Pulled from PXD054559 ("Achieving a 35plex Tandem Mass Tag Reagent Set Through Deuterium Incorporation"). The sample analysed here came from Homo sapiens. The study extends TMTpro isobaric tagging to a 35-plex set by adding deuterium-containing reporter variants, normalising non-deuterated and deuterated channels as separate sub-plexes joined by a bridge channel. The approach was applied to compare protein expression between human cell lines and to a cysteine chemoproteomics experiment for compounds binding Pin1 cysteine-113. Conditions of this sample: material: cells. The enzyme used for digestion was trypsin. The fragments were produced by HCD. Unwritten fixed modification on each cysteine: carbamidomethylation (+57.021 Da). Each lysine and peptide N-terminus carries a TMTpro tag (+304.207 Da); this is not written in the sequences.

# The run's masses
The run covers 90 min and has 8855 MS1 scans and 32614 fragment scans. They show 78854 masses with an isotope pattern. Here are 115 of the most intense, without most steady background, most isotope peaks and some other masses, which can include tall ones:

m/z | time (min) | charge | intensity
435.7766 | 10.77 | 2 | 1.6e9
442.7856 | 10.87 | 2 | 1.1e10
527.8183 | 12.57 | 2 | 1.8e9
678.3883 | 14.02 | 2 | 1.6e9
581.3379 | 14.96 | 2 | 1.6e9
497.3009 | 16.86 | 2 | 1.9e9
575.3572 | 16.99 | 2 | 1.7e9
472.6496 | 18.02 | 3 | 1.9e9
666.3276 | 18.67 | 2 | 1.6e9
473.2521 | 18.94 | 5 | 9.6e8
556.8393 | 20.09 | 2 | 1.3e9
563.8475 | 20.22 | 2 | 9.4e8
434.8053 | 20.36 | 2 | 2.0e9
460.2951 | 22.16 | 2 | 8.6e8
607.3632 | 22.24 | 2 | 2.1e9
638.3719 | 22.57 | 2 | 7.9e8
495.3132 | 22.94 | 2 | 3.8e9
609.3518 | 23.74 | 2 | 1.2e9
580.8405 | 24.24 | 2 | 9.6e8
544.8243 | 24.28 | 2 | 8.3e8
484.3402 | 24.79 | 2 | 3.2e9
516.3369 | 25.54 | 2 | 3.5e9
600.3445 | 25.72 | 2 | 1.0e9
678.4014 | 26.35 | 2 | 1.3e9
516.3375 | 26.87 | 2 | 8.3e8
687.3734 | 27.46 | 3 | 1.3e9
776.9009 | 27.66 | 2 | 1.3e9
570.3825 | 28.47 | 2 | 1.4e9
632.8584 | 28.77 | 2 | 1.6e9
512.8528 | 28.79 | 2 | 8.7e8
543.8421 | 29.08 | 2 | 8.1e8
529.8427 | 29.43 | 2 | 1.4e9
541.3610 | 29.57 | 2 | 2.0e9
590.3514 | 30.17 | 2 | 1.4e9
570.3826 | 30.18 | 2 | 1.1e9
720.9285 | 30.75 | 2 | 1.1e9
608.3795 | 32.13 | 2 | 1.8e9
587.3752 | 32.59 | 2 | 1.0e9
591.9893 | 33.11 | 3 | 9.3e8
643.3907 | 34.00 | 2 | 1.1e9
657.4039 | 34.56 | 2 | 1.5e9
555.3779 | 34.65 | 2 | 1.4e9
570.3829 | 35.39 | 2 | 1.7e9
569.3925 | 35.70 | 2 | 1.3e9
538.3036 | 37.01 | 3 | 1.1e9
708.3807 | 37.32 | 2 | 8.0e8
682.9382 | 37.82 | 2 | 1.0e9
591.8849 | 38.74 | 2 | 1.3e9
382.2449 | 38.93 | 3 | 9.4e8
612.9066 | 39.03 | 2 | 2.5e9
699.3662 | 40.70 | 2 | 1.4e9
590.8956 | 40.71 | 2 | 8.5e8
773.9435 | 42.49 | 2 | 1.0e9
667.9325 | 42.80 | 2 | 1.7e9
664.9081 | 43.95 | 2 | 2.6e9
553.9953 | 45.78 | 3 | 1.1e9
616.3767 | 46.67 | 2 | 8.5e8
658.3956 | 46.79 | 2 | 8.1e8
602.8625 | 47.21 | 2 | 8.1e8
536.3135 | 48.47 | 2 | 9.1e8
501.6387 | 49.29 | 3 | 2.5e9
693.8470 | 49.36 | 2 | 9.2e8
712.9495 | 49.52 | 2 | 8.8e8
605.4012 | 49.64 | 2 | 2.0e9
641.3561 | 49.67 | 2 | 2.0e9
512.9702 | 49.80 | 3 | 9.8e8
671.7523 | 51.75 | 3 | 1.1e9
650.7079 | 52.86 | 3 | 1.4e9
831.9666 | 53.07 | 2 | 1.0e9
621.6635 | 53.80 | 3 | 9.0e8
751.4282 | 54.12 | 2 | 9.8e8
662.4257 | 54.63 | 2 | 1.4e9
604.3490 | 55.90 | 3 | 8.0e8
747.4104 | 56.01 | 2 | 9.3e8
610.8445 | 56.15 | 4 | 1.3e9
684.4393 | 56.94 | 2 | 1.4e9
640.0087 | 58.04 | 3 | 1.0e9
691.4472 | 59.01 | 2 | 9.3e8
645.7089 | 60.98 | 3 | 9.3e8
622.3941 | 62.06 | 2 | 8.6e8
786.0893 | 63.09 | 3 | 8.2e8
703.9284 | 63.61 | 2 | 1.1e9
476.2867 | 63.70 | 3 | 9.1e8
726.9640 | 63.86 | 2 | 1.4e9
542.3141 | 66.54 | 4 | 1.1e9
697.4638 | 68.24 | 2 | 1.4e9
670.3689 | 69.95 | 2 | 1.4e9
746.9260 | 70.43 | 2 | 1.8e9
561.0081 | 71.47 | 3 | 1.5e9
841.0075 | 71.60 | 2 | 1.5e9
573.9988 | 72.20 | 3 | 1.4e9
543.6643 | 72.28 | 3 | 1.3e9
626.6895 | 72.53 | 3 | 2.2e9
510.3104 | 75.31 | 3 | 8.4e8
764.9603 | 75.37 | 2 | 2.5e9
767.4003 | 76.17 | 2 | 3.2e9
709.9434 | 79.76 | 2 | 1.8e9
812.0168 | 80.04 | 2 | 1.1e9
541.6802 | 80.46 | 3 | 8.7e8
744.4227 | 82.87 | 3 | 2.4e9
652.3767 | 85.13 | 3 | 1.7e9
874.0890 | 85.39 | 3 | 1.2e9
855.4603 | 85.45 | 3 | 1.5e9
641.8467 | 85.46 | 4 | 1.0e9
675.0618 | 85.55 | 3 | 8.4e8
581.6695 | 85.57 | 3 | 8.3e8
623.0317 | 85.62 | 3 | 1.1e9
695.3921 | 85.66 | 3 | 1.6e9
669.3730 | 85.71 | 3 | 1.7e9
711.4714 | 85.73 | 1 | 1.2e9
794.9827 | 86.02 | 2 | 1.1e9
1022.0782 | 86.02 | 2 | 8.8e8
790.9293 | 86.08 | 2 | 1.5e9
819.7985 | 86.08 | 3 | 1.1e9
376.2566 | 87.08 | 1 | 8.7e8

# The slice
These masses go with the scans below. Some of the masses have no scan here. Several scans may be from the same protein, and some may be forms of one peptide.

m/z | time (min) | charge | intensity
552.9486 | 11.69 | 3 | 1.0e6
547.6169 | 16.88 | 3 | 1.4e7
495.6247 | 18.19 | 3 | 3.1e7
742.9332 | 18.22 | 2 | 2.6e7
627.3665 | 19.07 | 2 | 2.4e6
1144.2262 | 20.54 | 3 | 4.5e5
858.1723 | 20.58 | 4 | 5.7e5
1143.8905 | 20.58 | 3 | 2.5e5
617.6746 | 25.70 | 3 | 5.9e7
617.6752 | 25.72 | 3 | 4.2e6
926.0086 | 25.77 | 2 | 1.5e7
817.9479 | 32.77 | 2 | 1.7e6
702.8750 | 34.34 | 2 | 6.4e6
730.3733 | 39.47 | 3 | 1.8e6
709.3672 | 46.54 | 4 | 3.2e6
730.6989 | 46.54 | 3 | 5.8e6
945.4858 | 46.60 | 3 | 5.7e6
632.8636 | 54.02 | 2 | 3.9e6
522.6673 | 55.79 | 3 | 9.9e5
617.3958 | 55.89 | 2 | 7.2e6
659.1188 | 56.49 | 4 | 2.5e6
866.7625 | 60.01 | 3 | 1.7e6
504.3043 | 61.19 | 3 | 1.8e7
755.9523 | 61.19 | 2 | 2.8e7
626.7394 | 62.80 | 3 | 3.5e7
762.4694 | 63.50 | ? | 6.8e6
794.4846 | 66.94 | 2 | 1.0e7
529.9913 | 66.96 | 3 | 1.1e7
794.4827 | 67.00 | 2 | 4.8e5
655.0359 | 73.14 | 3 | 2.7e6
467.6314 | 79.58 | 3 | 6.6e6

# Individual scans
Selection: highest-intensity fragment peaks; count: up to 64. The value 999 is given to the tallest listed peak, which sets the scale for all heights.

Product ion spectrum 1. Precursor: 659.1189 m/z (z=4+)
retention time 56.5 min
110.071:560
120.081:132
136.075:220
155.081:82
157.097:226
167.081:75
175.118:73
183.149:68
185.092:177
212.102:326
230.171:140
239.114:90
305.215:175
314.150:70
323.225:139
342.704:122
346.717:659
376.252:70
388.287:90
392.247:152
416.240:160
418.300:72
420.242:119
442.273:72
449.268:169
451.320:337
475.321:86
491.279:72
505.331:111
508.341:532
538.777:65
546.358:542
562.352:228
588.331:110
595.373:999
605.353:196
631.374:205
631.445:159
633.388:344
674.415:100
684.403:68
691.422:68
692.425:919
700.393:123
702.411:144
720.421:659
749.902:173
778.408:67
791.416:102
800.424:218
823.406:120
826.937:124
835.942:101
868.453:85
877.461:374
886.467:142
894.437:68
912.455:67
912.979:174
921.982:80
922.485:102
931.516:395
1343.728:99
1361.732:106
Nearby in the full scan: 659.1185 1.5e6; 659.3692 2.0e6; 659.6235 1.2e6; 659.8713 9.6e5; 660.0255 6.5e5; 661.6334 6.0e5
Proposed peptide: SIGASPNPFSVHTATAVPSGK
Confidence: very high, 99%
Protein: DNA polymerase alpha catalytic subunit (POLA1, P09884)
Matched peaks: 451.320 (y1); 508.341 (y2); 595.373 (y3); 692.425 (y4); 346.717 (y4++); 392.247 (b1); 505.331 (b2); 562.352 (b3); 633.388 (b4); 720.421 (b5); 931.516 (b7); 1361.732 (b11); 749.902 (b12++); 800.424 (b13++); 835.942 (b14++); 886.467 (b15++); 921.982 (b16++); 674.415 (y4-H2O); 702.411 (b5-H2O); 1343.728 (b11-H2O); 791.416 (b13-H2O++); 826.937 (b14-H2O++); 877.461 (b15-H2O++); 912.979 (b16-H2O++); 157.097 (int(SP-CO)); 167.081 (int(SP-H2O)); 185.092 (int(SP)); 212.102 (int(PN)); 239.114 (int(HT)); 110.071 (H immonium); 120.081 (F immonium); 305.215 (whole tag); 922.485 (b16++ isotope)

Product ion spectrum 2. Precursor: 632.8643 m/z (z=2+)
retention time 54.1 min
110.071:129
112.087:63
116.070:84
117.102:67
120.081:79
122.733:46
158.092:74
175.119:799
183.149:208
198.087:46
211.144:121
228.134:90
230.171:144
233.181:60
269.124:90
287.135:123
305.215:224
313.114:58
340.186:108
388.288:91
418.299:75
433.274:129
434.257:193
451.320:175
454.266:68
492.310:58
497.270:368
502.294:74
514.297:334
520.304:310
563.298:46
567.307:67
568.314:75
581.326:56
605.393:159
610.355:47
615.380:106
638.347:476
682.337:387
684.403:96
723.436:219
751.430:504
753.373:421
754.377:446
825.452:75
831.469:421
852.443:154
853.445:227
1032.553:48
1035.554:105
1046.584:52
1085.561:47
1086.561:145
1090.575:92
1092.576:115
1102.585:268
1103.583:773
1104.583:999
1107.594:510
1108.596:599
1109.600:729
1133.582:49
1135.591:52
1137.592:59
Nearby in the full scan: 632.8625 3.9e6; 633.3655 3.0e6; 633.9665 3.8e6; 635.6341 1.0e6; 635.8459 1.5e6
Proposed peptide: EFGIPIER
Confidence: very high, 98%
Protein: Alanine--tRNA ligase, cytoplasmic (AARS1, P49588)
Matched peaks: 175.119 (y1); 514.297 (y4); 684.403 (y6); 831.469 (y7); 434.257 (b1); 581.326 (b2); 638.347 (b3); 751.430 (b4); 158.092 (y1-NH3); 287.135 (y2-NH3); 497.270 (y4-NH3); 610.355 (a3); 723.436 (a4); 340.186 (int(PIE)); 112.087 (R-NH3 immonium); 120.081 (F immonium); 305.215 (whole tag)

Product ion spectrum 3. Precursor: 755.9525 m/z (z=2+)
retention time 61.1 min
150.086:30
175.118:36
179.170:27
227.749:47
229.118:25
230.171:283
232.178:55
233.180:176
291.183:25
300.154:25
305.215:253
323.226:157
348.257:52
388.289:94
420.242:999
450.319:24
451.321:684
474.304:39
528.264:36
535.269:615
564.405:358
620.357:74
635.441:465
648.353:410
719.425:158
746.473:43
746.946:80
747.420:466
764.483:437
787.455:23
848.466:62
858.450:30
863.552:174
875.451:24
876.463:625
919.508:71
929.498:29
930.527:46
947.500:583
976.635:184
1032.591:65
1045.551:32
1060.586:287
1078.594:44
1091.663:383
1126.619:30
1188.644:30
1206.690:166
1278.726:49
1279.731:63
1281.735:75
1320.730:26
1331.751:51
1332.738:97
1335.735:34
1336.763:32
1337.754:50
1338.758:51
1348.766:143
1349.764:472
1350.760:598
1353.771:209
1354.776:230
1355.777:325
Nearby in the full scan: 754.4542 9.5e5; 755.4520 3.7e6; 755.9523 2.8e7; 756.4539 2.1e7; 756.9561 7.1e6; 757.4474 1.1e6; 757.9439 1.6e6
Proposed peptide: N[Deamidated]DLVEALK
Confidence: very high, 99%
Protein: F-actin-capping protein subunit beta (CAPZB, P47756)
Matched peaks: 451.321 (y1); 564.405 (y2); 635.441 (y3); 764.483 (y4); 863.552 (y5); 976.635 (y6); 1091.663 (y7); 420.242 (b1); 535.269 (b2); 648.353 (b3); 747.420 (b4); 876.463 (b5); 947.500 (b6); 1060.586 (b7); 746.473 (y4-H2O); 858.450 (b5-H2O); 929.498 (b6-H2O); 620.357 (a3); 719.425 (a4); 848.466 (a5); 919.508 (a6); 1032.591 (a7); 746.946 (prec-H2O++); 229.118 (int(DL)); 300.154 (int(VEA)); 305.215 (whole tag)

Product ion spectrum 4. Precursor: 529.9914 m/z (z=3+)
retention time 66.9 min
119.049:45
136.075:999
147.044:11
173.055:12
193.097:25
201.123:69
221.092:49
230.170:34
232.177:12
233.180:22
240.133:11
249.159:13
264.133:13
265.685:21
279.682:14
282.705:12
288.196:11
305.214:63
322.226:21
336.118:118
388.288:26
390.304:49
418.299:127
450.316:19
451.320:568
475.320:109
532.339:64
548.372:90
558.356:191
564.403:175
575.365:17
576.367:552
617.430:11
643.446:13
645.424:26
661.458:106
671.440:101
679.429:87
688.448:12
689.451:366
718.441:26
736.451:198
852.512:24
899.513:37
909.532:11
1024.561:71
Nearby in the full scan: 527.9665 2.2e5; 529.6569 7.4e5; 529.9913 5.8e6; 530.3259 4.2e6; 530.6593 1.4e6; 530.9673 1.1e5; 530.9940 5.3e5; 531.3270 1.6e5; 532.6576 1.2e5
Proposed peptide: IGTIYGDLK
Confidence: very high, 99%
Protein: Alanine--tRNA ligase, cytoplasmic (AARS1, P49588)
Matched peaks: 451.320 (y1); 564.403 (y2); 282.705 (y2++); 679.429 (y3); 736.451 (y4); 899.513 (y5); 418.299 (b1); 475.320 (b2); 576.367 (b3); 689.451 (b4); 852.512 (b5); 909.532 (b6); 1024.561 (b7); 718.441 (y4-H2O); 558.356 (b3-H2O); 671.440 (b4-H2O); 390.304 (a1); 548.372 (a3); 661.458 (a4); 173.055 (int(GD)); 193.097 (int(YG-CO)); 221.092 (int(YG)); 336.118 (int(YGD)); 136.075 (Y immonium); 305.214 (whole tag)

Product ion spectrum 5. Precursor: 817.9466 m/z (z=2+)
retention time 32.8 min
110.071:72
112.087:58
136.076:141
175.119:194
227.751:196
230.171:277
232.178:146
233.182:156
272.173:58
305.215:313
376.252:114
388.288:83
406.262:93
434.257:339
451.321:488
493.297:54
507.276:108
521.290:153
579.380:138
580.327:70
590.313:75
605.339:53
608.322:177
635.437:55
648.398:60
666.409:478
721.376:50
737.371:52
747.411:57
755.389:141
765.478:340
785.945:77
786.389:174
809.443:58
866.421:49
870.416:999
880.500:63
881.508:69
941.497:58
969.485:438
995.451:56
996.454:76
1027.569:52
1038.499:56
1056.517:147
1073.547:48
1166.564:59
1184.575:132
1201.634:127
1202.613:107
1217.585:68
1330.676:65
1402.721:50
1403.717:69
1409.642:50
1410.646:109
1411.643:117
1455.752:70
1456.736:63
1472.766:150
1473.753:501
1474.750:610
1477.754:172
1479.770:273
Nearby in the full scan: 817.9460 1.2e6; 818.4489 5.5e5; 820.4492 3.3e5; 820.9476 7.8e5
Proposed peptide: ESSFDVSQK
Confidence: very high, 99%
Protein: Centriolar and ciliogenesis-associated protein HYLS1 (HYLS1, Q96M11)
Matched peaks: 451.321 (y1); 579.380 (y2); 666.409 (y3); 765.478 (y4); 880.500 (y5); 1027.569 (y6); 1201.634 (y8); 434.257 (b1); 521.290 (b2); 608.322 (b3); 755.389 (b4); 870.416 (b5); 969.485 (b6); 1056.517 (b7); 1184.575 (b8); 648.398 (y3-H2O); 590.313 (b3-H2O); 737.371 (b4-H2O); 1038.499 (b7-H2O); 1166.564 (b8-H2O); 406.262 (a1); 493.297 (a2); 580.327 (a3); 305.215 (whole tag); 881.508 (y5 isotope)

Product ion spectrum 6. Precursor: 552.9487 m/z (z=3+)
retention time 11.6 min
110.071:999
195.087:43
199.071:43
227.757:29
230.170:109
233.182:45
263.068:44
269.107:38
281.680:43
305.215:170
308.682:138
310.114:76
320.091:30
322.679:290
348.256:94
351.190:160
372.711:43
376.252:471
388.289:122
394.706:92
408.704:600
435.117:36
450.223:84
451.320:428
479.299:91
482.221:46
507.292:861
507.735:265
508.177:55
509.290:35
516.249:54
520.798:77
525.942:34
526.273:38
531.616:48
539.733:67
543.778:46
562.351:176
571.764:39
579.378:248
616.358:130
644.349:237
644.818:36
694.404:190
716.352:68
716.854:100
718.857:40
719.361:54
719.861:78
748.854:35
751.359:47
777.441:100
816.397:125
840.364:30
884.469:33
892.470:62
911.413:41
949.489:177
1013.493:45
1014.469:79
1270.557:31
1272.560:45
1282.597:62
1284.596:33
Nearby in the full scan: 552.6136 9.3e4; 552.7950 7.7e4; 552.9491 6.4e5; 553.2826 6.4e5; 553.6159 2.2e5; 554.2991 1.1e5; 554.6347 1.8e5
Proposed peptide: AMHGDM[Oxidation]DQK
Confidence: very high, 99%
Protein: Eukaryotic initiation factor 4A-I (EIF4A1, P60842)
Matched peaks: 451.320 (y1); 579.378 (y2); 694.404 (y3); 1013.493 (y6); 376.252 (b1); 507.292 (b2); 644.349 (b3); 322.679 (b3++); 351.190 (b4++); 816.397 (b5); 408.704 (b5++); 482.221 (b6++); 539.733 (b7++); 562.351 (y2-NH3); 281.680 (y2-NH3++); 777.441 (y4-CH4SO); 892.470 (y5-CH4SO); 949.489 (y6-CH4SO); 1014.469 (b7-CH4SO); 348.256 (a1); 479.299 (a2); 616.358 (a3); 531.616 (prec-CH4SO+++); 195.087 (int(HG)); 263.068 (int(DM[Oxidation])); 269.107 (int(MH)); 310.114 (int(HGD)); 320.091 (int(GDM[Oxidation])); 435.117 (int(GDM[Oxidation]D)); 110.071 (H immonium); 305.215 (whole tag)

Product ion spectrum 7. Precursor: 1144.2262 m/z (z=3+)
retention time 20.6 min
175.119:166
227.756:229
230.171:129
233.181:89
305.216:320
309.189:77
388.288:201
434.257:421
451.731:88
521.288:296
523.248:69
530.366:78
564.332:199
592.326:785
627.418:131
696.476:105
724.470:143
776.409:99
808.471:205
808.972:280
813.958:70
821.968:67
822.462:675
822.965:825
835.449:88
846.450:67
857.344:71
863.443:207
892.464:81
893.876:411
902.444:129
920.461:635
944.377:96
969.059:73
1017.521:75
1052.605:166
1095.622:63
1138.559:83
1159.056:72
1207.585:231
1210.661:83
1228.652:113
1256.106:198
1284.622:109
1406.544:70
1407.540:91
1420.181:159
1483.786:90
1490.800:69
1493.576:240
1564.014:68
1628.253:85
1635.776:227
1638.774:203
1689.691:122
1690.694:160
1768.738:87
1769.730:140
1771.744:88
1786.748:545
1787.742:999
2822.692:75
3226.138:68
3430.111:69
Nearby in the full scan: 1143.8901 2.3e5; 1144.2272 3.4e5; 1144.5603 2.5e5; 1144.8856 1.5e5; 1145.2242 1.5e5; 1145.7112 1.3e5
Proposed peptide: ESAPSSGPPPKPPVSSGSGSSSSSSSCSSR at M+1
Confidence: high, 90%
Protein: Splicing factor, arginine/serine-rich 19 (SCAF1, Q9H7N4)
Matched peaks: 175.119 (y1); 857.344 (y8); 944.377 (y9); 1406.544 (y15); 1493.576 (y16); 1689.691 (y18); 1786.748 (y19); 893.876 (y19++); 434.257 (b1); 521.288 (b2); 592.326 (b3); 776.409 (b5); 863.443 (b6); 920.461 (b7); 1017.521 (b8); 822.462 (b11++); 969.059 (b14++); 1768.738 (y19-H2O); 1769.730 (y19-NH3); 902.444 (b7-H2O); 813.958 (b11-NH3++); 564.332 (a3); 835.449 (a6); 892.464 (a7); 523.248 (int(PSSGPP)); 627.418 (int(PPK)); 724.470 (int(PPPK)); 305.216 (whole tag); 822.965 (b11++ isotope); 1407.540 (y15 isotope); 1690.694 (y18 isotope); 1787.742 (y19 isotope)

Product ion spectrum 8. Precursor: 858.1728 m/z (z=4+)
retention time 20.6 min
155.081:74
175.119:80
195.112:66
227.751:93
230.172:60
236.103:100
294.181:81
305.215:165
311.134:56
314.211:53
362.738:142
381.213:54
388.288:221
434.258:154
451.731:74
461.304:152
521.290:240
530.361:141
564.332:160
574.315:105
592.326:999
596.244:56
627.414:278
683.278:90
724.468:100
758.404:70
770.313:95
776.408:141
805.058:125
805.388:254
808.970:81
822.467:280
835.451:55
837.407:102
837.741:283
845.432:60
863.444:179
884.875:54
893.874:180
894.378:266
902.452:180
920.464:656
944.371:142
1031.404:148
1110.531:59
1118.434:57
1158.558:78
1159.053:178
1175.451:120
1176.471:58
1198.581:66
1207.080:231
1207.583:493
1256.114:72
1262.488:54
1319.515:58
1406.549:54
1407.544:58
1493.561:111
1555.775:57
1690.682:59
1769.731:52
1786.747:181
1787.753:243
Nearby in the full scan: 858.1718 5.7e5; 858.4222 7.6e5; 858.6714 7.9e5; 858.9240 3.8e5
Proposed peptide: ESAPSSGPPPKPPVSSGSGSSSSSSSCSSR
Confidence: very high, 99%
Protein: Splicing factor, arginine/serine-rich 19 (SCAF1, Q9H7N4)
Matched peaks: 175.119 (y1); 596.244 (y5); 683.278 (y6); 770.313 (y7); 944.371 (y9); 1031.404 (y10); 1118.434 (y11); 1175.451 (y12); 1262.488 (y13); 1319.515 (y14); 1406.549 (y15); 1493.561 (y16); 1786.747 (y19); 893.874 (y19++); 1158.558 (y21++); 1207.080 (y22++); 805.058 (y22+++); 837.407 (y23+++); 434.258 (b1); 521.290 (b2); 592.326 (b3); 776.408 (b5); 863.444 (b6); 920.464 (b7); 822.467 (b11++); 1769.731 (y19-NH3); 884.875 (y19-H2O++); 1198.581 (y22-NH3++); 574.315 (b3-H2O); 758.404 (b5-H2O); 845.432 (b6-H2O); 902.452 (b7-H2O); 564.332 (a3); 835.451 (a6); 155.081 (int(GP)); 195.112 (int(PP)); 294.181 (int(PPV)); 381.213 (int(PPVS)); 530.361 (int(PK)); 627.414 (int(PPK)); 724.468 (int(PPPK)); 305.215 (whole tag); 805.388 (y22+++ isotope); 837.741 (y23+++ isotope); 894.378 (y19++ isotope); 1159.053 (y21++ isotope); 1207.583 (y22++ isotope); 1407.544 (y15 isotope); 1787.753 (y19 isotope)

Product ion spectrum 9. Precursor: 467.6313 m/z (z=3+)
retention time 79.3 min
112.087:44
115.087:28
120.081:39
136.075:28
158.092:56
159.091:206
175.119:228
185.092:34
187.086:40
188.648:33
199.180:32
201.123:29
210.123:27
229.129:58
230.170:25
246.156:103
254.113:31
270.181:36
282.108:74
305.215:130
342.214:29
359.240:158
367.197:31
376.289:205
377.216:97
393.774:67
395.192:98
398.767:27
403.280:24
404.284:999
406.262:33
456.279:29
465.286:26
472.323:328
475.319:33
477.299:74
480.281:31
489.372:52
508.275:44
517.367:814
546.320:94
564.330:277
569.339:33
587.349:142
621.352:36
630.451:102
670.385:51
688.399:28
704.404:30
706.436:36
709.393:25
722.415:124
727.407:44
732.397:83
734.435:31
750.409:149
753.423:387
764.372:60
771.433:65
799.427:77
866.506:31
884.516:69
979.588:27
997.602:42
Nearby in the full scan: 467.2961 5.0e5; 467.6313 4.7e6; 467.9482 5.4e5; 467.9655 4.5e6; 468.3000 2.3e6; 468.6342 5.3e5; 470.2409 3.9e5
Proposed peptide: VLIT[Dehydrated]TDLLAR
Confidence: moderate, 65%
Other contenders: VLITT[Dehydrated]DLLAR, very low, 25%
Protein: Eukaryotic initiation factor 4A-I (EIF4A1, P60842) (or a close relative)
Matched peaks (first sequence): 175.119 (y1); 246.156 (y2); 359.240 (y3); 472.323 (y4); 587.349 (y5); 688.399 (y6); 771.433 (y7); 884.516 (y8); 997.602 (y9); 404.284 (b1); 517.367 (b2); 630.451 (b3); 158.092 (y1-NH3); 229.129 (y2-NH3); 342.214 (y3-NH3); 569.339 (y5-H2O); 670.385 (y6-H2O); 753.423 (y7-H2O); 377.216 (y7-H2O++); 866.506 (y8-H2O); 979.588 (y9-H2O); 376.289 (a1); 489.372 (a2); 185.092 (int(T[Dehydrated]T)); 112.087 (R-NH3 immonium); 305.215 (whole tag)

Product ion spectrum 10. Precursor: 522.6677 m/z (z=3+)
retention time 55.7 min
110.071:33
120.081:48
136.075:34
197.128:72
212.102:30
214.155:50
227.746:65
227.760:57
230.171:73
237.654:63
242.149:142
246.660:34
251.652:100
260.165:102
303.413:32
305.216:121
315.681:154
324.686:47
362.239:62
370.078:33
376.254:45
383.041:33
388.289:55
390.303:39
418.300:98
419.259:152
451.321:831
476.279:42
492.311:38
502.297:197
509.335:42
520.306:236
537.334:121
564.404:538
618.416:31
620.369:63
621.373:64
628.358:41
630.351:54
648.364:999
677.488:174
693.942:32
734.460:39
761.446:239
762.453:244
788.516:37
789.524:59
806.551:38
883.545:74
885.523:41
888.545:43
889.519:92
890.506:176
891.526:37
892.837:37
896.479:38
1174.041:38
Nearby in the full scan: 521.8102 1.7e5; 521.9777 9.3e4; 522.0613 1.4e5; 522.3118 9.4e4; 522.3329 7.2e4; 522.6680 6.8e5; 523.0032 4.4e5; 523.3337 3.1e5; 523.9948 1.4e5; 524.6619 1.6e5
Proposed peptide: GGTQLQLLK
Confidence: very high, 99%
Protein: SH3 domain-binding protein 2 (SH3BP2, P78314)
Matched peaks: 451.321 (y1); 564.404 (y2); 677.488 (y3); 362.239 (b1); 419.259 (b2); 520.306 (b3); 648.364 (b4); 761.446 (b5); 788.516 (y4-NH3); 502.297 (b3-H2O); 630.351 (b4-H2O); 492.311 (a3); 620.369 (a4); 214.155 (int(QL-CO)); 242.149 (int(QL)); 305.216 (whole tag)

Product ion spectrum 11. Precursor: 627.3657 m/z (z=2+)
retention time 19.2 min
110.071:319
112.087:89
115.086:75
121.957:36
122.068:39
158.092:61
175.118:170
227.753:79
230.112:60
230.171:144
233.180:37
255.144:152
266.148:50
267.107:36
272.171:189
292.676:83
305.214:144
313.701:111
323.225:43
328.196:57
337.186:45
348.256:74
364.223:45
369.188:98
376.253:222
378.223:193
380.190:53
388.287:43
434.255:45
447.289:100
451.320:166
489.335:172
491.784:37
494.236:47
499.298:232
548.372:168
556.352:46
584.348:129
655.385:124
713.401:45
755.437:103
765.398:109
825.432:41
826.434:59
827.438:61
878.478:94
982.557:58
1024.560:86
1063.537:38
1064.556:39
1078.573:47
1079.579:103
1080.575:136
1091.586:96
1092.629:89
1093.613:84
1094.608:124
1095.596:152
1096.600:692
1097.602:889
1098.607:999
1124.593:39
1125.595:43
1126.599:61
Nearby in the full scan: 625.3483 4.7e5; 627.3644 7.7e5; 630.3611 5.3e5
Proposed peptide: ALHELNPR
Confidence: high, 95%
Protein: Queuosine 5'-phosphate N-glycosylase/hydrolase (QNG1, Q5T6V5)
Matched peaks: 175.118 (y1); 272.171 (y2); 499.298 (y4); 765.398 (y6); 878.478 (y7); 376.253 (b1); 489.335 (b2); 755.437 (b4); 378.223 (b4++); 982.557 (b6); 491.784 (b6++); 158.092 (y1-NH3); 255.144 (y2-NH3); 369.188 (y3-NH3); 348.256 (a1); 380.190 (int(LHE)); 494.236 (int(HELN)); 110.071 (H immonium); 112.087 (R-NH3 immonium); 305.214 (whole tag)

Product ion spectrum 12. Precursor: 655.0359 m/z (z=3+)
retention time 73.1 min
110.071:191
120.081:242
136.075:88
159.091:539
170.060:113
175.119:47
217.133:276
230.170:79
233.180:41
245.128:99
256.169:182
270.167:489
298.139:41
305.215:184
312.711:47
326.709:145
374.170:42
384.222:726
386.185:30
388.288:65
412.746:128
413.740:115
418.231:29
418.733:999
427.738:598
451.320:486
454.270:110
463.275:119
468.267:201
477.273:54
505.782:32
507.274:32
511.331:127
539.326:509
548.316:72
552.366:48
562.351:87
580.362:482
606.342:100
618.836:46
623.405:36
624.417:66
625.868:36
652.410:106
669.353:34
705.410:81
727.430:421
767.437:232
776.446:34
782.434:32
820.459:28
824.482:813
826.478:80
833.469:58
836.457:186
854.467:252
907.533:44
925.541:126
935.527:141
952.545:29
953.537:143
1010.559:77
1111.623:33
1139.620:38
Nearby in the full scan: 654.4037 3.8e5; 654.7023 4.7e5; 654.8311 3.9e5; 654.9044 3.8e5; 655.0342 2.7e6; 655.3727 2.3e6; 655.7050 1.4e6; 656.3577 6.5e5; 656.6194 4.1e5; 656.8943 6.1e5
Proposed peptide: PHIDSVWPFEK
Confidence: very high, 99%
Protein: Synaptic vesicle membrane protein VAT-1 homolog (VAT1, Q99536)
Matched peaks: 451.320 (y1); 580.362 (y2); 727.430 (y3); 824.482 (y4); 412.746 (y4++); 1010.559 (y5); 505.782 (y5++); 539.326 (b2); 270.167 (b2++); 652.410 (b3); 326.709 (b3++); 767.437 (b4); 384.222 (b4++); 854.467 (b5); 427.738 (b5++); 953.537 (b6); 477.273 (b6++); 1139.620 (b7); 618.836 (b8++); 562.351 (y2-H2O); 836.457 (b5-H2O); 418.733 (b5-H2O++); 935.527 (b6-H2O); 468.267 (b6-H2O++); 511.331 (a2); 624.417 (a3); 826.478 (a5); 925.541 (a6); 1111.623 (a7); 217.133 (int(PF-CO)); 245.128 (int(PF)); 374.170 (int(PFE)); 110.071 (H immonium); 120.081 (F immonium); 159.091 (W immonium); 305.215 (whole tag)

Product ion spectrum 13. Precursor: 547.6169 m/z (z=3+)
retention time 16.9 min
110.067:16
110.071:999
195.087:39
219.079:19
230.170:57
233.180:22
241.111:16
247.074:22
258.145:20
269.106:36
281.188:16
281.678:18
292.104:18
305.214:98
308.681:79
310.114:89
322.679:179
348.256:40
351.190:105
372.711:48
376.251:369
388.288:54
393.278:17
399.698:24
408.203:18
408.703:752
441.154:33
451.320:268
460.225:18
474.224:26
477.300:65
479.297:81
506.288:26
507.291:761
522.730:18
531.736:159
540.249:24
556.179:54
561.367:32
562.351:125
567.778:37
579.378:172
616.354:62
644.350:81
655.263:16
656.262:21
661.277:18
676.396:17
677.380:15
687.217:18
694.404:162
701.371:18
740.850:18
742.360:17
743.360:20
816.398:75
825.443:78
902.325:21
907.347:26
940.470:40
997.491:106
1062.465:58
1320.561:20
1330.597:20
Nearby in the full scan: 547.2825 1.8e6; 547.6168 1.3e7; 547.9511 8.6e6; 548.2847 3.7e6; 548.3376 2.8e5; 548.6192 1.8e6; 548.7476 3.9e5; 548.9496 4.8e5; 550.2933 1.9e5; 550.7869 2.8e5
Compared with scan 6, this peptide measures about 16.00 Da lighter. Shared peaks include scan 6's b3, b3++, b4++, b5, b5++, y1, y2 and y3. Shifted by that mass, divided by the ion's charge: scan 6's b6++ to 474.224, b7++ to 531.736, y6 to 997.491.
Proposed peptide: AMHGDMDQK
Confidence: very high, 99%
Protein: Eukaryotic initiation factor 4A-I (EIF4A1, P60842)
Matched peaks: 451.320 (y1); 579.378 (y2); 694.404 (y3); 825.443 (y4); 940.470 (y5); 997.491 (y6); 567.778 (y7++); 376.251 (b1); 507.291 (b2); 644.350 (b3); 322.679 (b3++); 701.371 (b4); 351.190 (b4++); 816.398 (b5); 408.703 (b5++); 474.224 (b6++); 1062.465 (b7); 531.736 (b7++); 561.367 (y2-H2O); 562.351 (y2-NH3); 281.678 (y2-NH3++); 676.396 (y3-H2O); 677.380 (y3-NH3); 399.698 (b5-H2O++); 522.730 (b7-H2O++); 348.256 (a1); 479.297 (a2); 616.354 (a3); 195.087 (int(HG)); 219.079 (int(DM-CO)); 241.111 (int(MH-CO)); 247.074 (int(DM)); 269.106 (int(MH)); 310.114 (int(HGD)); 441.154 (int(MHGD)); 110.071 (H immonium); 305.214 (whole tag)

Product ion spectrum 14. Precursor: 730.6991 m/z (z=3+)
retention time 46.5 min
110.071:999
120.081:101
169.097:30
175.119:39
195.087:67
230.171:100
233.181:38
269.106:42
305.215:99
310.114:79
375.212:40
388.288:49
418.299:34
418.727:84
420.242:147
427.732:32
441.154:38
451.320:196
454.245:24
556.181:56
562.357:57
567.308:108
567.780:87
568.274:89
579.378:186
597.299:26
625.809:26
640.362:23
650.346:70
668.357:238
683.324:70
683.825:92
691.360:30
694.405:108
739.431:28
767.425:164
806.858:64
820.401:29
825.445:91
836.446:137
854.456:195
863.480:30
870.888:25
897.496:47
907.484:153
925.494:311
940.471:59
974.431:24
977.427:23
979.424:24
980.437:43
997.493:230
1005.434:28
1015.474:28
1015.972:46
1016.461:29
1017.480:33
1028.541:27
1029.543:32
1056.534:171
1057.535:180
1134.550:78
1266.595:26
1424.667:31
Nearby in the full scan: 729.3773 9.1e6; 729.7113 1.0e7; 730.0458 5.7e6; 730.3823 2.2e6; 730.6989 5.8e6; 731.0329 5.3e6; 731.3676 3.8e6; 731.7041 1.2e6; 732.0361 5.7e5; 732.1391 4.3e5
Against scan 13, the neutral mass is about 549.25 Da heavier. Recurring here: that scan's y1, y2, y3, y4, y5, y6 and y7++. Moved by the same mass, divided by the ion's charge: scan 13's b1 to 925.494 (b6 here), b2 to 1056.534 (b7 here), b3++ to 597.299 (b8++ here), b4++ to 625.809 (b9++ here), b5++ to 683.324 (b10++ here).
Proposed peptide: DFTVSAMHGDMDQK
Confidence: very high, 99%
Protein: Eukaryotic initiation factor 4A-I (EIF4A1, P60842)
Matched peaks: 451.320 (y1); 579.378 (y2); 694.405 (y3); 825.445 (y4); 940.471 (y5); 997.493 (y6); 1134.550 (y7); 567.780 (y7++); 420.242 (b1); 567.308 (b2); 668.357 (b3); 767.425 (b4); 854.456 (b5); 925.494 (b6); 1056.534 (b7); 597.299 (b8++); 625.809 (b9++); 683.324 (b10++); 562.357 (y2-NH3); 650.346 (b3-H2O); 836.446 (b5-H2O); 907.484 (b6-H2O); 640.362 (a3); 739.431 (a4); 897.496 (a6); 1028.541 (a7); 195.087 (int(HG)); 269.106 (int(MH)); 310.114 (int(HGD)); 441.154 (int(MHGD)); 110.071 (H immonium); 120.081 (F immonium); 305.215 (whole tag); 683.825 (b10++ isotope); 1029.543 (a7 isotope); 1057.535 (b7 isotope)

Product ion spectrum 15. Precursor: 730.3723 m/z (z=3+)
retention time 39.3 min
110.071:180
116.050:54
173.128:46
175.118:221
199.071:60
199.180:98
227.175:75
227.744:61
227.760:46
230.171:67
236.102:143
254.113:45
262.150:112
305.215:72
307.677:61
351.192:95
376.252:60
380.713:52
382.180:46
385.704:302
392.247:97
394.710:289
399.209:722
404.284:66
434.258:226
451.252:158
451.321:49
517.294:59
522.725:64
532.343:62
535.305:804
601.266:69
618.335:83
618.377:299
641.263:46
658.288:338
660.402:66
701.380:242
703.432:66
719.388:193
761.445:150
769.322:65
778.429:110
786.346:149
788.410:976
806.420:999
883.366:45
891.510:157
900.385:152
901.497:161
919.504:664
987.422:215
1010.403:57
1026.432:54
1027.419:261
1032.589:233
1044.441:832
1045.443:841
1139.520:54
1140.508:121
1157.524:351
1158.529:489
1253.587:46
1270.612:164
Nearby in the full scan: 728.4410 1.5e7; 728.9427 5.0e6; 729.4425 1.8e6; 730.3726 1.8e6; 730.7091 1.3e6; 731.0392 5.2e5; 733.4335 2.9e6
Proposed peptide: ETPSSILLGSNQGSDHSR
Confidence: very high, 99%
Protein: MYND-type zinc finger-containing chromatin reader ZMYND8 (ZMYND8, Q9ULU4)
Matched peaks: 175.118 (y1); 262.150 (y2); 399.209 (y3); 601.266 (y5); 658.288 (y6); 786.346 (y7); 900.385 (y8); 987.422 (y9); 1044.441 (y10); 522.725 (y10++); 1157.524 (y11); 1270.612 (y12); 434.258 (b1); 535.305 (b2); 719.388 (b4); 806.420 (b5); 919.504 (b6); 1032.589 (b7); 382.180 (y3-NH3); 641.263 (y6-NH3); 769.322 (y7-NH3); 883.366 (y8-NH3); 1026.432 (y10-H2O); 1027.419 (y10-NH3); 1139.520 (y11-H2O); 1140.508 (y11-NH3); 1253.587 (y12-NH3); 517.294 (b2-H2O); 701.380 (b4-H2O); 788.410 (b5-H2O); 901.497 (b6-H2O); 778.429 (a5); 891.510 (a6); 199.180 (int(IL-CO)); 227.175 (int(IL)); 110.071 (H immonium); 305.215 (whole tag); 1045.443 (y10 isotope); 1158.529 (y11 isotope)

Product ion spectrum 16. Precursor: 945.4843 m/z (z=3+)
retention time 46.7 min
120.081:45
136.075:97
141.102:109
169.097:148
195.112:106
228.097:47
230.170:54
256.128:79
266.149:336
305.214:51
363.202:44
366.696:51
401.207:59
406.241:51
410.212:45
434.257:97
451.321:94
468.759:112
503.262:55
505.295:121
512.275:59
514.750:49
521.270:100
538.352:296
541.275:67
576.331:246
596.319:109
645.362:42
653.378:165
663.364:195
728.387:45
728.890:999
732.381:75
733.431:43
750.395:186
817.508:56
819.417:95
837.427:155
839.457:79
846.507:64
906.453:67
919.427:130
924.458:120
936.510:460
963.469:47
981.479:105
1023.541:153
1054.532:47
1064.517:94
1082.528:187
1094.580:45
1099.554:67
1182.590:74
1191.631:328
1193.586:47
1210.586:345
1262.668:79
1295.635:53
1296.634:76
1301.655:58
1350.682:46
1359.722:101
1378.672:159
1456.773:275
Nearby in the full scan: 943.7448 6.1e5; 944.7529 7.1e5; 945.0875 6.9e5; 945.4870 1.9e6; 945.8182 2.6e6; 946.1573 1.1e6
Proposed peptide: EAASSSSGTQPAPPAPASPWDSK
Confidence: very high, 99%
Protein: Splicing factor, arginine/serine-rich 19 (SCAF1, Q9H7N4)
Matched peaks: 451.321 (y1); 538.352 (y2); 653.378 (y3); 839.457 (y4); 936.510 (y5); 468.759 (y5++); 1023.541 (y6); 512.275 (y6++); 1094.580 (y7); 1191.631 (y8); 596.319 (y8++); 1262.668 (y9); 1359.722 (y10); 1456.773 (y11); 728.890 (y11++); 434.257 (b1); 505.295 (b2); 576.331 (b3); 663.364 (b4); 750.395 (b5); 837.427 (b6); 924.458 (b7); 981.479 (b8); 1082.528 (b9); 1210.586 (b10); 1378.672 (b12); 732.381 (b5-H2O); 819.417 (b6-H2O); 906.453 (b7-H2O); 963.469 (b8-H2O); 1064.517 (b9-H2O); 1054.532 (a9); 1182.590 (a10); 1350.682 (a12); 141.102 (int(PA-CO)); 169.097 (int(PA)); 195.112 (int(PP)); 256.128 (int(PAS)); 266.149 (int(PAP)); 363.202 (int(PAPP)); 521.270 (int(PPAPAS)); 305.214 (whole tag)

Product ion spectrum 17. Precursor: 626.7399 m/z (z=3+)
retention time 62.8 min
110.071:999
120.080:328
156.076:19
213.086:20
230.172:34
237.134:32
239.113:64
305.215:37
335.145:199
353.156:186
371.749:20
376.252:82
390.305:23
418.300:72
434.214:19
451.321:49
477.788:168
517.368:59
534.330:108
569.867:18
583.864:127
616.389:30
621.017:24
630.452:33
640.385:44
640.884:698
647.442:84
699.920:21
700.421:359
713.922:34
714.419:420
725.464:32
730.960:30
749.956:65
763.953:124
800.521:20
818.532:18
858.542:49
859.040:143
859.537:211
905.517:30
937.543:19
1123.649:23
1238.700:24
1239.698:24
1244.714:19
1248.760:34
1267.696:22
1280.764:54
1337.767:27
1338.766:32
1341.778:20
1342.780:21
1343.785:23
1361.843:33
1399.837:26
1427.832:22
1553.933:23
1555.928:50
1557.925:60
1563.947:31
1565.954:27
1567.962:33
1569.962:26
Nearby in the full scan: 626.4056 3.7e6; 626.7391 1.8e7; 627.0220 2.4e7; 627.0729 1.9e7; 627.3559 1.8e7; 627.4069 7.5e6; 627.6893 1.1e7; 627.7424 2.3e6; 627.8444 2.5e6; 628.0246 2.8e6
Proposed peptide: LVLSTLSGRPVK
Confidence: high, 90%
Protein: RNA 3'-terminal phosphate cyclase-like protein (RCL1, Q9Y2P8)
Matched peaks: 451.321 (y1); 647.442 (y3); 1248.760 (y9); 1361.843 (y10); 730.960 (y11++); 418.300 (b1); 517.368 (b2); 630.452 (b3); 818.532 (b5); 616.389 (b9++); 800.521 (b5-H2O); 390.305 (a1); 305.215 (whole tag)

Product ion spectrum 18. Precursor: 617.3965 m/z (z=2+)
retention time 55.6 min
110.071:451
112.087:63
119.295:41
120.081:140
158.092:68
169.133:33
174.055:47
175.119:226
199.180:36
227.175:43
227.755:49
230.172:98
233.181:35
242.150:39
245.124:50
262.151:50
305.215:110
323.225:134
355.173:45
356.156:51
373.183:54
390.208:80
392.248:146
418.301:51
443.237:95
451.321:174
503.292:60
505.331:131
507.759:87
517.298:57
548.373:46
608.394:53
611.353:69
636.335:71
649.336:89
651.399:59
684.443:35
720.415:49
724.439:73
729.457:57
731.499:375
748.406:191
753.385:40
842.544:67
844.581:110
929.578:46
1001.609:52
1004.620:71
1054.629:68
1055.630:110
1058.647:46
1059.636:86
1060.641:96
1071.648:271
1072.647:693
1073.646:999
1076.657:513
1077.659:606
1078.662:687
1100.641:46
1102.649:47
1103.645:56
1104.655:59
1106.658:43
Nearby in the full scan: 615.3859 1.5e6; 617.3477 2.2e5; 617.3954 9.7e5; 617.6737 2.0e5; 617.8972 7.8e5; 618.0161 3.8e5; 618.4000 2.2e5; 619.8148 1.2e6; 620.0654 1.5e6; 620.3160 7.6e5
Proposed peptide: SLLLIQSR
Confidence: very high, 99%
Protein: Protein phosphatase EYA3 (EYA3, Q99504)
Matched peaks: 175.119 (y1); 262.151 (y2); 390.208 (y3); 503.292 (y4); 729.457 (y6); 842.544 (y7); 392.248 (b1); 505.331 (b2); 731.499 (b4); 844.581 (b5); 158.092 (y1-NH3); 245.124 (y2-NH3); 373.183 (y3-NH3); 608.394 (prec-H2O++); 112.087 (R-NH3 immonium); 305.215 (whole tag)

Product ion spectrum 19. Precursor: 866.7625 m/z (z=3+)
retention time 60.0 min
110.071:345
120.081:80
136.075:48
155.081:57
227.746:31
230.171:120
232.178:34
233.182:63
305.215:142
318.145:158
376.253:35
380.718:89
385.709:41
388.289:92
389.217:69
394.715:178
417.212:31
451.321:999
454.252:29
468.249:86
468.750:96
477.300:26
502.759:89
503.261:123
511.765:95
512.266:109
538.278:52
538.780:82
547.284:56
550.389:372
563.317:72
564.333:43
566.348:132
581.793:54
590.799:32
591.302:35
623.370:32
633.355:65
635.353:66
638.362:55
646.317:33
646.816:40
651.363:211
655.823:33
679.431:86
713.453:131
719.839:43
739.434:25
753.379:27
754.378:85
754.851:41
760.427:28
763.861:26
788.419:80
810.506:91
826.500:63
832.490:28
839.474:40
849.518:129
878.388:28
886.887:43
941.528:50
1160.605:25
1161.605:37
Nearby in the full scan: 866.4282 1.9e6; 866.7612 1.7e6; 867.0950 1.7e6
Proposed peptide: ATSSHFSASEESMDFLDK at M+1
Confidence: very high, 99%
Protein: MYND-type zinc finger-containing chromatin reader ZMYND8 (ZMYND8, Q9ULU4)
Matched peaks: 451.321 (y1); 566.348 (y2); 679.431 (y3); 826.500 (y4); 941.528 (y5); 376.253 (b1); 477.300 (b2); 564.333 (b3); 651.363 (b4); 788.419 (b5); 394.715 (b5++); 468.249 (b6++); 511.765 (b7++); 547.284 (b8++); 590.799 (b9++); 719.839 (b11++); 633.355 (b4-H2O); 385.709 (b5-H2O++); 502.759 (b7-H2O++); 538.278 (b8-H2O++); 581.793 (b9-H2O++); 646.317 (b10-H2O++); 623.370 (a4); 760.427 (a5); 110.071 (H immonium); 120.081 (F immonium); 305.215 (whole tag); 468.750 (b6++ isotope); 503.261 (b7-H2O++ isotope); 512.266 (b7++ isotope); 538.780 (b8-H2O++ isotope); 591.302 (b9++ isotope); 646.816 (b10-H2O++ isotope)

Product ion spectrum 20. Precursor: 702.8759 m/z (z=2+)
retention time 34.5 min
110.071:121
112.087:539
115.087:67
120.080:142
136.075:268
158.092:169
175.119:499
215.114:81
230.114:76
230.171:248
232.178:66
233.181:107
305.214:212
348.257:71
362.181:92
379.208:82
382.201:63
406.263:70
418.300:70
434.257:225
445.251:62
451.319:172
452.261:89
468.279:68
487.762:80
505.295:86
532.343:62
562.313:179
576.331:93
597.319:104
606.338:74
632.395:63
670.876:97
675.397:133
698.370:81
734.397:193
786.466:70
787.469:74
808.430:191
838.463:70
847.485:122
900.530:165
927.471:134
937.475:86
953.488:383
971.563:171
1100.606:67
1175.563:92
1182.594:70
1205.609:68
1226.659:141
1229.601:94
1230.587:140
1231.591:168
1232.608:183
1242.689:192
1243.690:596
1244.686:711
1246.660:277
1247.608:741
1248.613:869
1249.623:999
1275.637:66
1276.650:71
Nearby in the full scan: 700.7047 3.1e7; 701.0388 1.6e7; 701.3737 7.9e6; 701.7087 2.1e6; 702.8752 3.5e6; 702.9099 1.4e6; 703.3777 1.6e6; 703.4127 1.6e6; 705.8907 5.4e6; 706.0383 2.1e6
Proposed peptide: YETTQVFGR
Confidence: very high, 99%
Protein: Histone acetyltransferase KAT2B (KAT2B, Q92831)
Matched peaks: 175.119 (y1); 379.208 (y3); 606.338 (y5); 808.430 (y7); 937.475 (y8); 468.279 (b1); 597.319 (b2); 698.370 (b3); 927.471 (b5); 158.092 (y1-NH3); 215.114 (y2-NH3); 362.181 (y3-NH3); 112.087 (R-NH3 immonium); 120.080 (F immonium); 136.075 (Y immonium); 305.214 (whole tag)

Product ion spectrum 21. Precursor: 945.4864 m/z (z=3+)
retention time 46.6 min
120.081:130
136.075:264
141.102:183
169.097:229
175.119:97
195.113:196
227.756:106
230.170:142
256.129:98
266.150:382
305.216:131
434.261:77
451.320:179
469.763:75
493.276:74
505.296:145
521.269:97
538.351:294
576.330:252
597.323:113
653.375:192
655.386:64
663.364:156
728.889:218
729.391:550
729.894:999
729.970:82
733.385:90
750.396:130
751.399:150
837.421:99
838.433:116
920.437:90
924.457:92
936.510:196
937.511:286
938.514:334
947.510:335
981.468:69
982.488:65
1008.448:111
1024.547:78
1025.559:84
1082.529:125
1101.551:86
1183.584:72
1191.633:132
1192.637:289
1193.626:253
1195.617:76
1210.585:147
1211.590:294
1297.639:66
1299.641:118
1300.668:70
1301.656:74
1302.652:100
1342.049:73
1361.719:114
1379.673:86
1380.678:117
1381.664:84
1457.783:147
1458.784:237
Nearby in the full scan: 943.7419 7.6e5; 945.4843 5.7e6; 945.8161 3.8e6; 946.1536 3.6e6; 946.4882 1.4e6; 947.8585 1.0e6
The same precursor as scan 16 and at about the same time. Shared peaks include scan 16's b9, b10, y1, y2, y3, y5, y8 and y11++.
Proposed peptide: EAASSSSGTQPAPPAPASPWDSK
Confidence: very high, 99%
Protein: Splicing factor, arginine/serine-rich 19 (SCAF1, Q9H7N4)
Matched peaks: 451.320 (y1); 538.351 (y2); 653.375 (y3); 936.510 (y5); 1191.633 (y8); 728.889 (y11++); 434.261 (b1); 505.296 (b2); 576.330 (b3); 663.364 (b4); 750.396 (b5); 837.421 (b6); 924.457 (b7); 1082.529 (b9); 1210.585 (b10); 256.129 (int(PAS)); 266.150 (int(PAP)); 521.269 (int(PPAPAS)); 305.216 (whole tag)

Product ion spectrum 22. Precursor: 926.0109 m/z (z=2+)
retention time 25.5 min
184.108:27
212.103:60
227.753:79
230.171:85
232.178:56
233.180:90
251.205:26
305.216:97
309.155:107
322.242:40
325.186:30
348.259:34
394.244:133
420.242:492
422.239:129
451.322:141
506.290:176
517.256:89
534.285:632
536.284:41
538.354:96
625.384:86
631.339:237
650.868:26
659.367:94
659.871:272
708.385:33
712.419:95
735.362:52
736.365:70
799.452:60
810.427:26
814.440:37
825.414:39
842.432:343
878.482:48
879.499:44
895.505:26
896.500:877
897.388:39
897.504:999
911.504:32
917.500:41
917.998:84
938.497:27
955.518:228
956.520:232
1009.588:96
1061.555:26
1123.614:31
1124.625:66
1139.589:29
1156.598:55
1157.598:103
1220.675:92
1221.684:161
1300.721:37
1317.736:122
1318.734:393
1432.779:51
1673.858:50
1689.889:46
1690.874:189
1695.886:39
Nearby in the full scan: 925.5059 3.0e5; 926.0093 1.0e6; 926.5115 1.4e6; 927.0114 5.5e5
Proposed peptide: DNPPNIPSSSSK
Confidence: very high, 99%
Protein: Mitochondrial inner membrane protein OXA1L (OXA1L, Q15070)
Matched peaks: 451.322 (y1); 538.354 (y2); 625.384 (y3); 712.419 (y4); 799.452 (y5); 896.500 (y6); 1009.588 (y7); 1220.675 (y9); 1317.736 (y10); 659.367 (y10++); 420.242 (b1); 534.285 (b2); 631.339 (b3); 842.432 (b5); 955.518 (b6); 1139.589 (b8); 878.482 (y6-H2O); 1300.721 (y10-NH3); 517.256 (b2-NH3); 825.414 (b5-NH3); 938.497 (b6-NH3); 506.290 (a2); 814.440 (a5); 917.500 (prec-NH3++); 184.108 (int(NP-CO)); 212.103 (int(NP)); 309.155 (int(NPP)); 325.186 (int(PNI)); 422.239 (int(PPNI)); 305.216 (whole tag); 897.504 (y6 isotope); 917.998 (prec-NH3++ isotope); 956.520 (b6 isotope)

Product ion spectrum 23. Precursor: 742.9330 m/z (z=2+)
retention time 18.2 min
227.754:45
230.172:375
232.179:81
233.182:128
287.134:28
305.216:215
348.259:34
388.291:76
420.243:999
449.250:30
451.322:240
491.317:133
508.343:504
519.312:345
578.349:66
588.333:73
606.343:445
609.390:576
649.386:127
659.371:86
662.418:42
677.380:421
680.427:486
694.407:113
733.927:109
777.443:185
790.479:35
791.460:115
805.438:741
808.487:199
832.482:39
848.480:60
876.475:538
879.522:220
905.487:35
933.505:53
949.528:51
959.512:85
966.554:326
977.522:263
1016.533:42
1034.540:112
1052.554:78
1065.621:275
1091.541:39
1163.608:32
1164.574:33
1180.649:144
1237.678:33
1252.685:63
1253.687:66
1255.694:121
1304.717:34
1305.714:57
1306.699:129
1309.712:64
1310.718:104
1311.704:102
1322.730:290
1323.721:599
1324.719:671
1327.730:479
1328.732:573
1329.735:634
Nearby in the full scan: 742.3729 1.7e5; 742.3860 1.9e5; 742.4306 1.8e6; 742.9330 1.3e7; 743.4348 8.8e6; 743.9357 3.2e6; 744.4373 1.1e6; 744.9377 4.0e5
Proposed peptide: DVSAQATGK
Confidence: very high, 99%
Protein: Alanine--tRNA ligase, cytoplasmic (AARS1, P49588)
Matched peaks: 451.322 (y1); 508.343 (y2); 609.390 (y3); 680.427 (y4); 808.487 (y5); 879.522 (y6); 966.554 (y7); 1065.621 (y8); 420.243 (b1); 519.312 (b2); 606.343 (b3); 677.380 (b4); 805.438 (b5); 876.475 (b6); 977.522 (b7); 1034.540 (b8); 662.418 (y4-H2O); 790.479 (y5-H2O); 791.460 (y5-NH3); 949.528 (y7-NH3); 588.333 (b3-H2O); 659.371 (b4-H2O); 959.512 (b7-H2O); 1016.533 (b8-H2O); 491.317 (a2); 578.349 (a3); 649.386 (a4); 777.443 (a5); 848.480 (a6); 733.927 (prec-H2O++); 287.134 (int(SAQ)); 305.216 (whole tag)

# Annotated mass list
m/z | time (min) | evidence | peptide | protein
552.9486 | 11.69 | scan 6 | AMHGDM[Oxidation]DQK | EIF4A1
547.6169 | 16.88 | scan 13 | AMHGDMDQK | EIF4A1
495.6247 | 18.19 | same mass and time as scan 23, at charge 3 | DVSAQATGK | AARS1
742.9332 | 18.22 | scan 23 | DVSAQATGK | AARS1
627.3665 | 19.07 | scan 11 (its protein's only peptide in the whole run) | ALHELNPR | QNG1 (rests on one peptide)
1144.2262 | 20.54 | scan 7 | ESAPSSGPPPKPPVSSGSGSSSSSSSCSSR at M+1 | SCAF1
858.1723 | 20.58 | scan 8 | ESAPSSGPPPKPPVSSGSGSSSSSSSCSSR | SCAF1
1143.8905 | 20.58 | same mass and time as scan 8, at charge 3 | ESAPSSGPPPKPPVSSGSGSSSSSSSCSSR | SCAF1
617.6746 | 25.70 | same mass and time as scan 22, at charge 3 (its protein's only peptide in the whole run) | DNPPNIPSSSSK | OXA1L (rests on one peptide)
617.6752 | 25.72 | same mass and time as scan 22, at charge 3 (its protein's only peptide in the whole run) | DNPPNIPSSSSK | OXA1L (rests on one peptide)
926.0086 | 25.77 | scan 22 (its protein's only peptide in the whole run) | DNPPNIPSSSSK | OXA1L (rests on one peptide)
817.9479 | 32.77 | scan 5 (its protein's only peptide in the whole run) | ESSFDVSQK | HYLS1 (rests on one peptide)
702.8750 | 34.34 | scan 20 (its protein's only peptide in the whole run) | YETTQVFGR | KAT2B (rests on one peptide)
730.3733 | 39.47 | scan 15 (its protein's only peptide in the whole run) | ETPSSILLGSNQGSDHSR | ZMYND8 (rests on one peptide)
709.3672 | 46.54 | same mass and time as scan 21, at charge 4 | EAASSSSGTQPAPPAPASPWDSK | SCAF1
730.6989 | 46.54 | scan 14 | DFTVSAMHGDMDQK | EIF4A1
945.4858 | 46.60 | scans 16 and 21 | EAASSSSGTQPAPPAPASPWDSK | SCAF1
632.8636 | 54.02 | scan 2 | EFGIPIER | AARS1
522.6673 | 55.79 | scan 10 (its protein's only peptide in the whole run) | GGTQLQLLK | SH3BP2 (rests on one peptide)
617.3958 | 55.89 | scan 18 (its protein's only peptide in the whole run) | SLLLIQSR | EYA3 (rests on one peptide)
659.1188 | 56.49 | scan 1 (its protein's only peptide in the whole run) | SIGASPNPFSVHTATAVPSGK | POLA1 (rests on one peptide)
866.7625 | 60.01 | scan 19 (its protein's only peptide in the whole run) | ATSSHFSASEESMDFLDK at M+1 | ZMYND8 (rests on one peptide)
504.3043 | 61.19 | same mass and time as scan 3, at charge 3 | N[Deamidated]DLVEALK | CAPZB
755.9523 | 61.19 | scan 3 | N[Deamidated]DLVEALK | CAPZB
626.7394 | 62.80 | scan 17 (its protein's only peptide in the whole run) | LVLSTLSGRPVK | RCL1 (rests on one peptide)
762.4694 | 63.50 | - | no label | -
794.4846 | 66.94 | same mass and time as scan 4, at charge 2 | IGTIYGDLK | AARS1
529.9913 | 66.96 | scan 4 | IGTIYGDLK | AARS1
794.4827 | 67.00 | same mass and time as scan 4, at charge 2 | IGTIYGDLK | AARS1
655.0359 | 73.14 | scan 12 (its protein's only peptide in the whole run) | PHIDSVWPFEK | VAT1 (rests on one peptide)
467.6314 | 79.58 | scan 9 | VLIT[Dehydrated]TDLLAR (site uncertain) | EIF4A1 (or a close relative)

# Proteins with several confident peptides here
- Scans 2, 4 and 23: 3 peptides of Alanine--tRNA ligase, cytoplasmic (AARS1, P49588). These scans cover residues 125-132, 576-584 and 935-943 of its 968 residues.
- Scans 6, 9, 13 and 14: 3 peptides of Eukaryotic initiation factor 4A-I (EIF4A1, P60842). These scans cover residues 296-309 and 325-334 of its 406 residues. 1 of the peptides could also come from a close relative.
- Scans 7, 8, 16 and 21: 2 peptides of Splicing factor, arginine/serine-rich 19 (SCAF1, Q9H7N4). These scans cover residues 531-553 and 800-829 of its 1312 residues.
- Scans 15 and 19: 2 peptides of MYND-type zinc finger-containing chromatin reader ZMYND8 (ZMYND8, Q9ULU4). These scans cover residues 454-471 and 1128-1145 of its 1186 residues.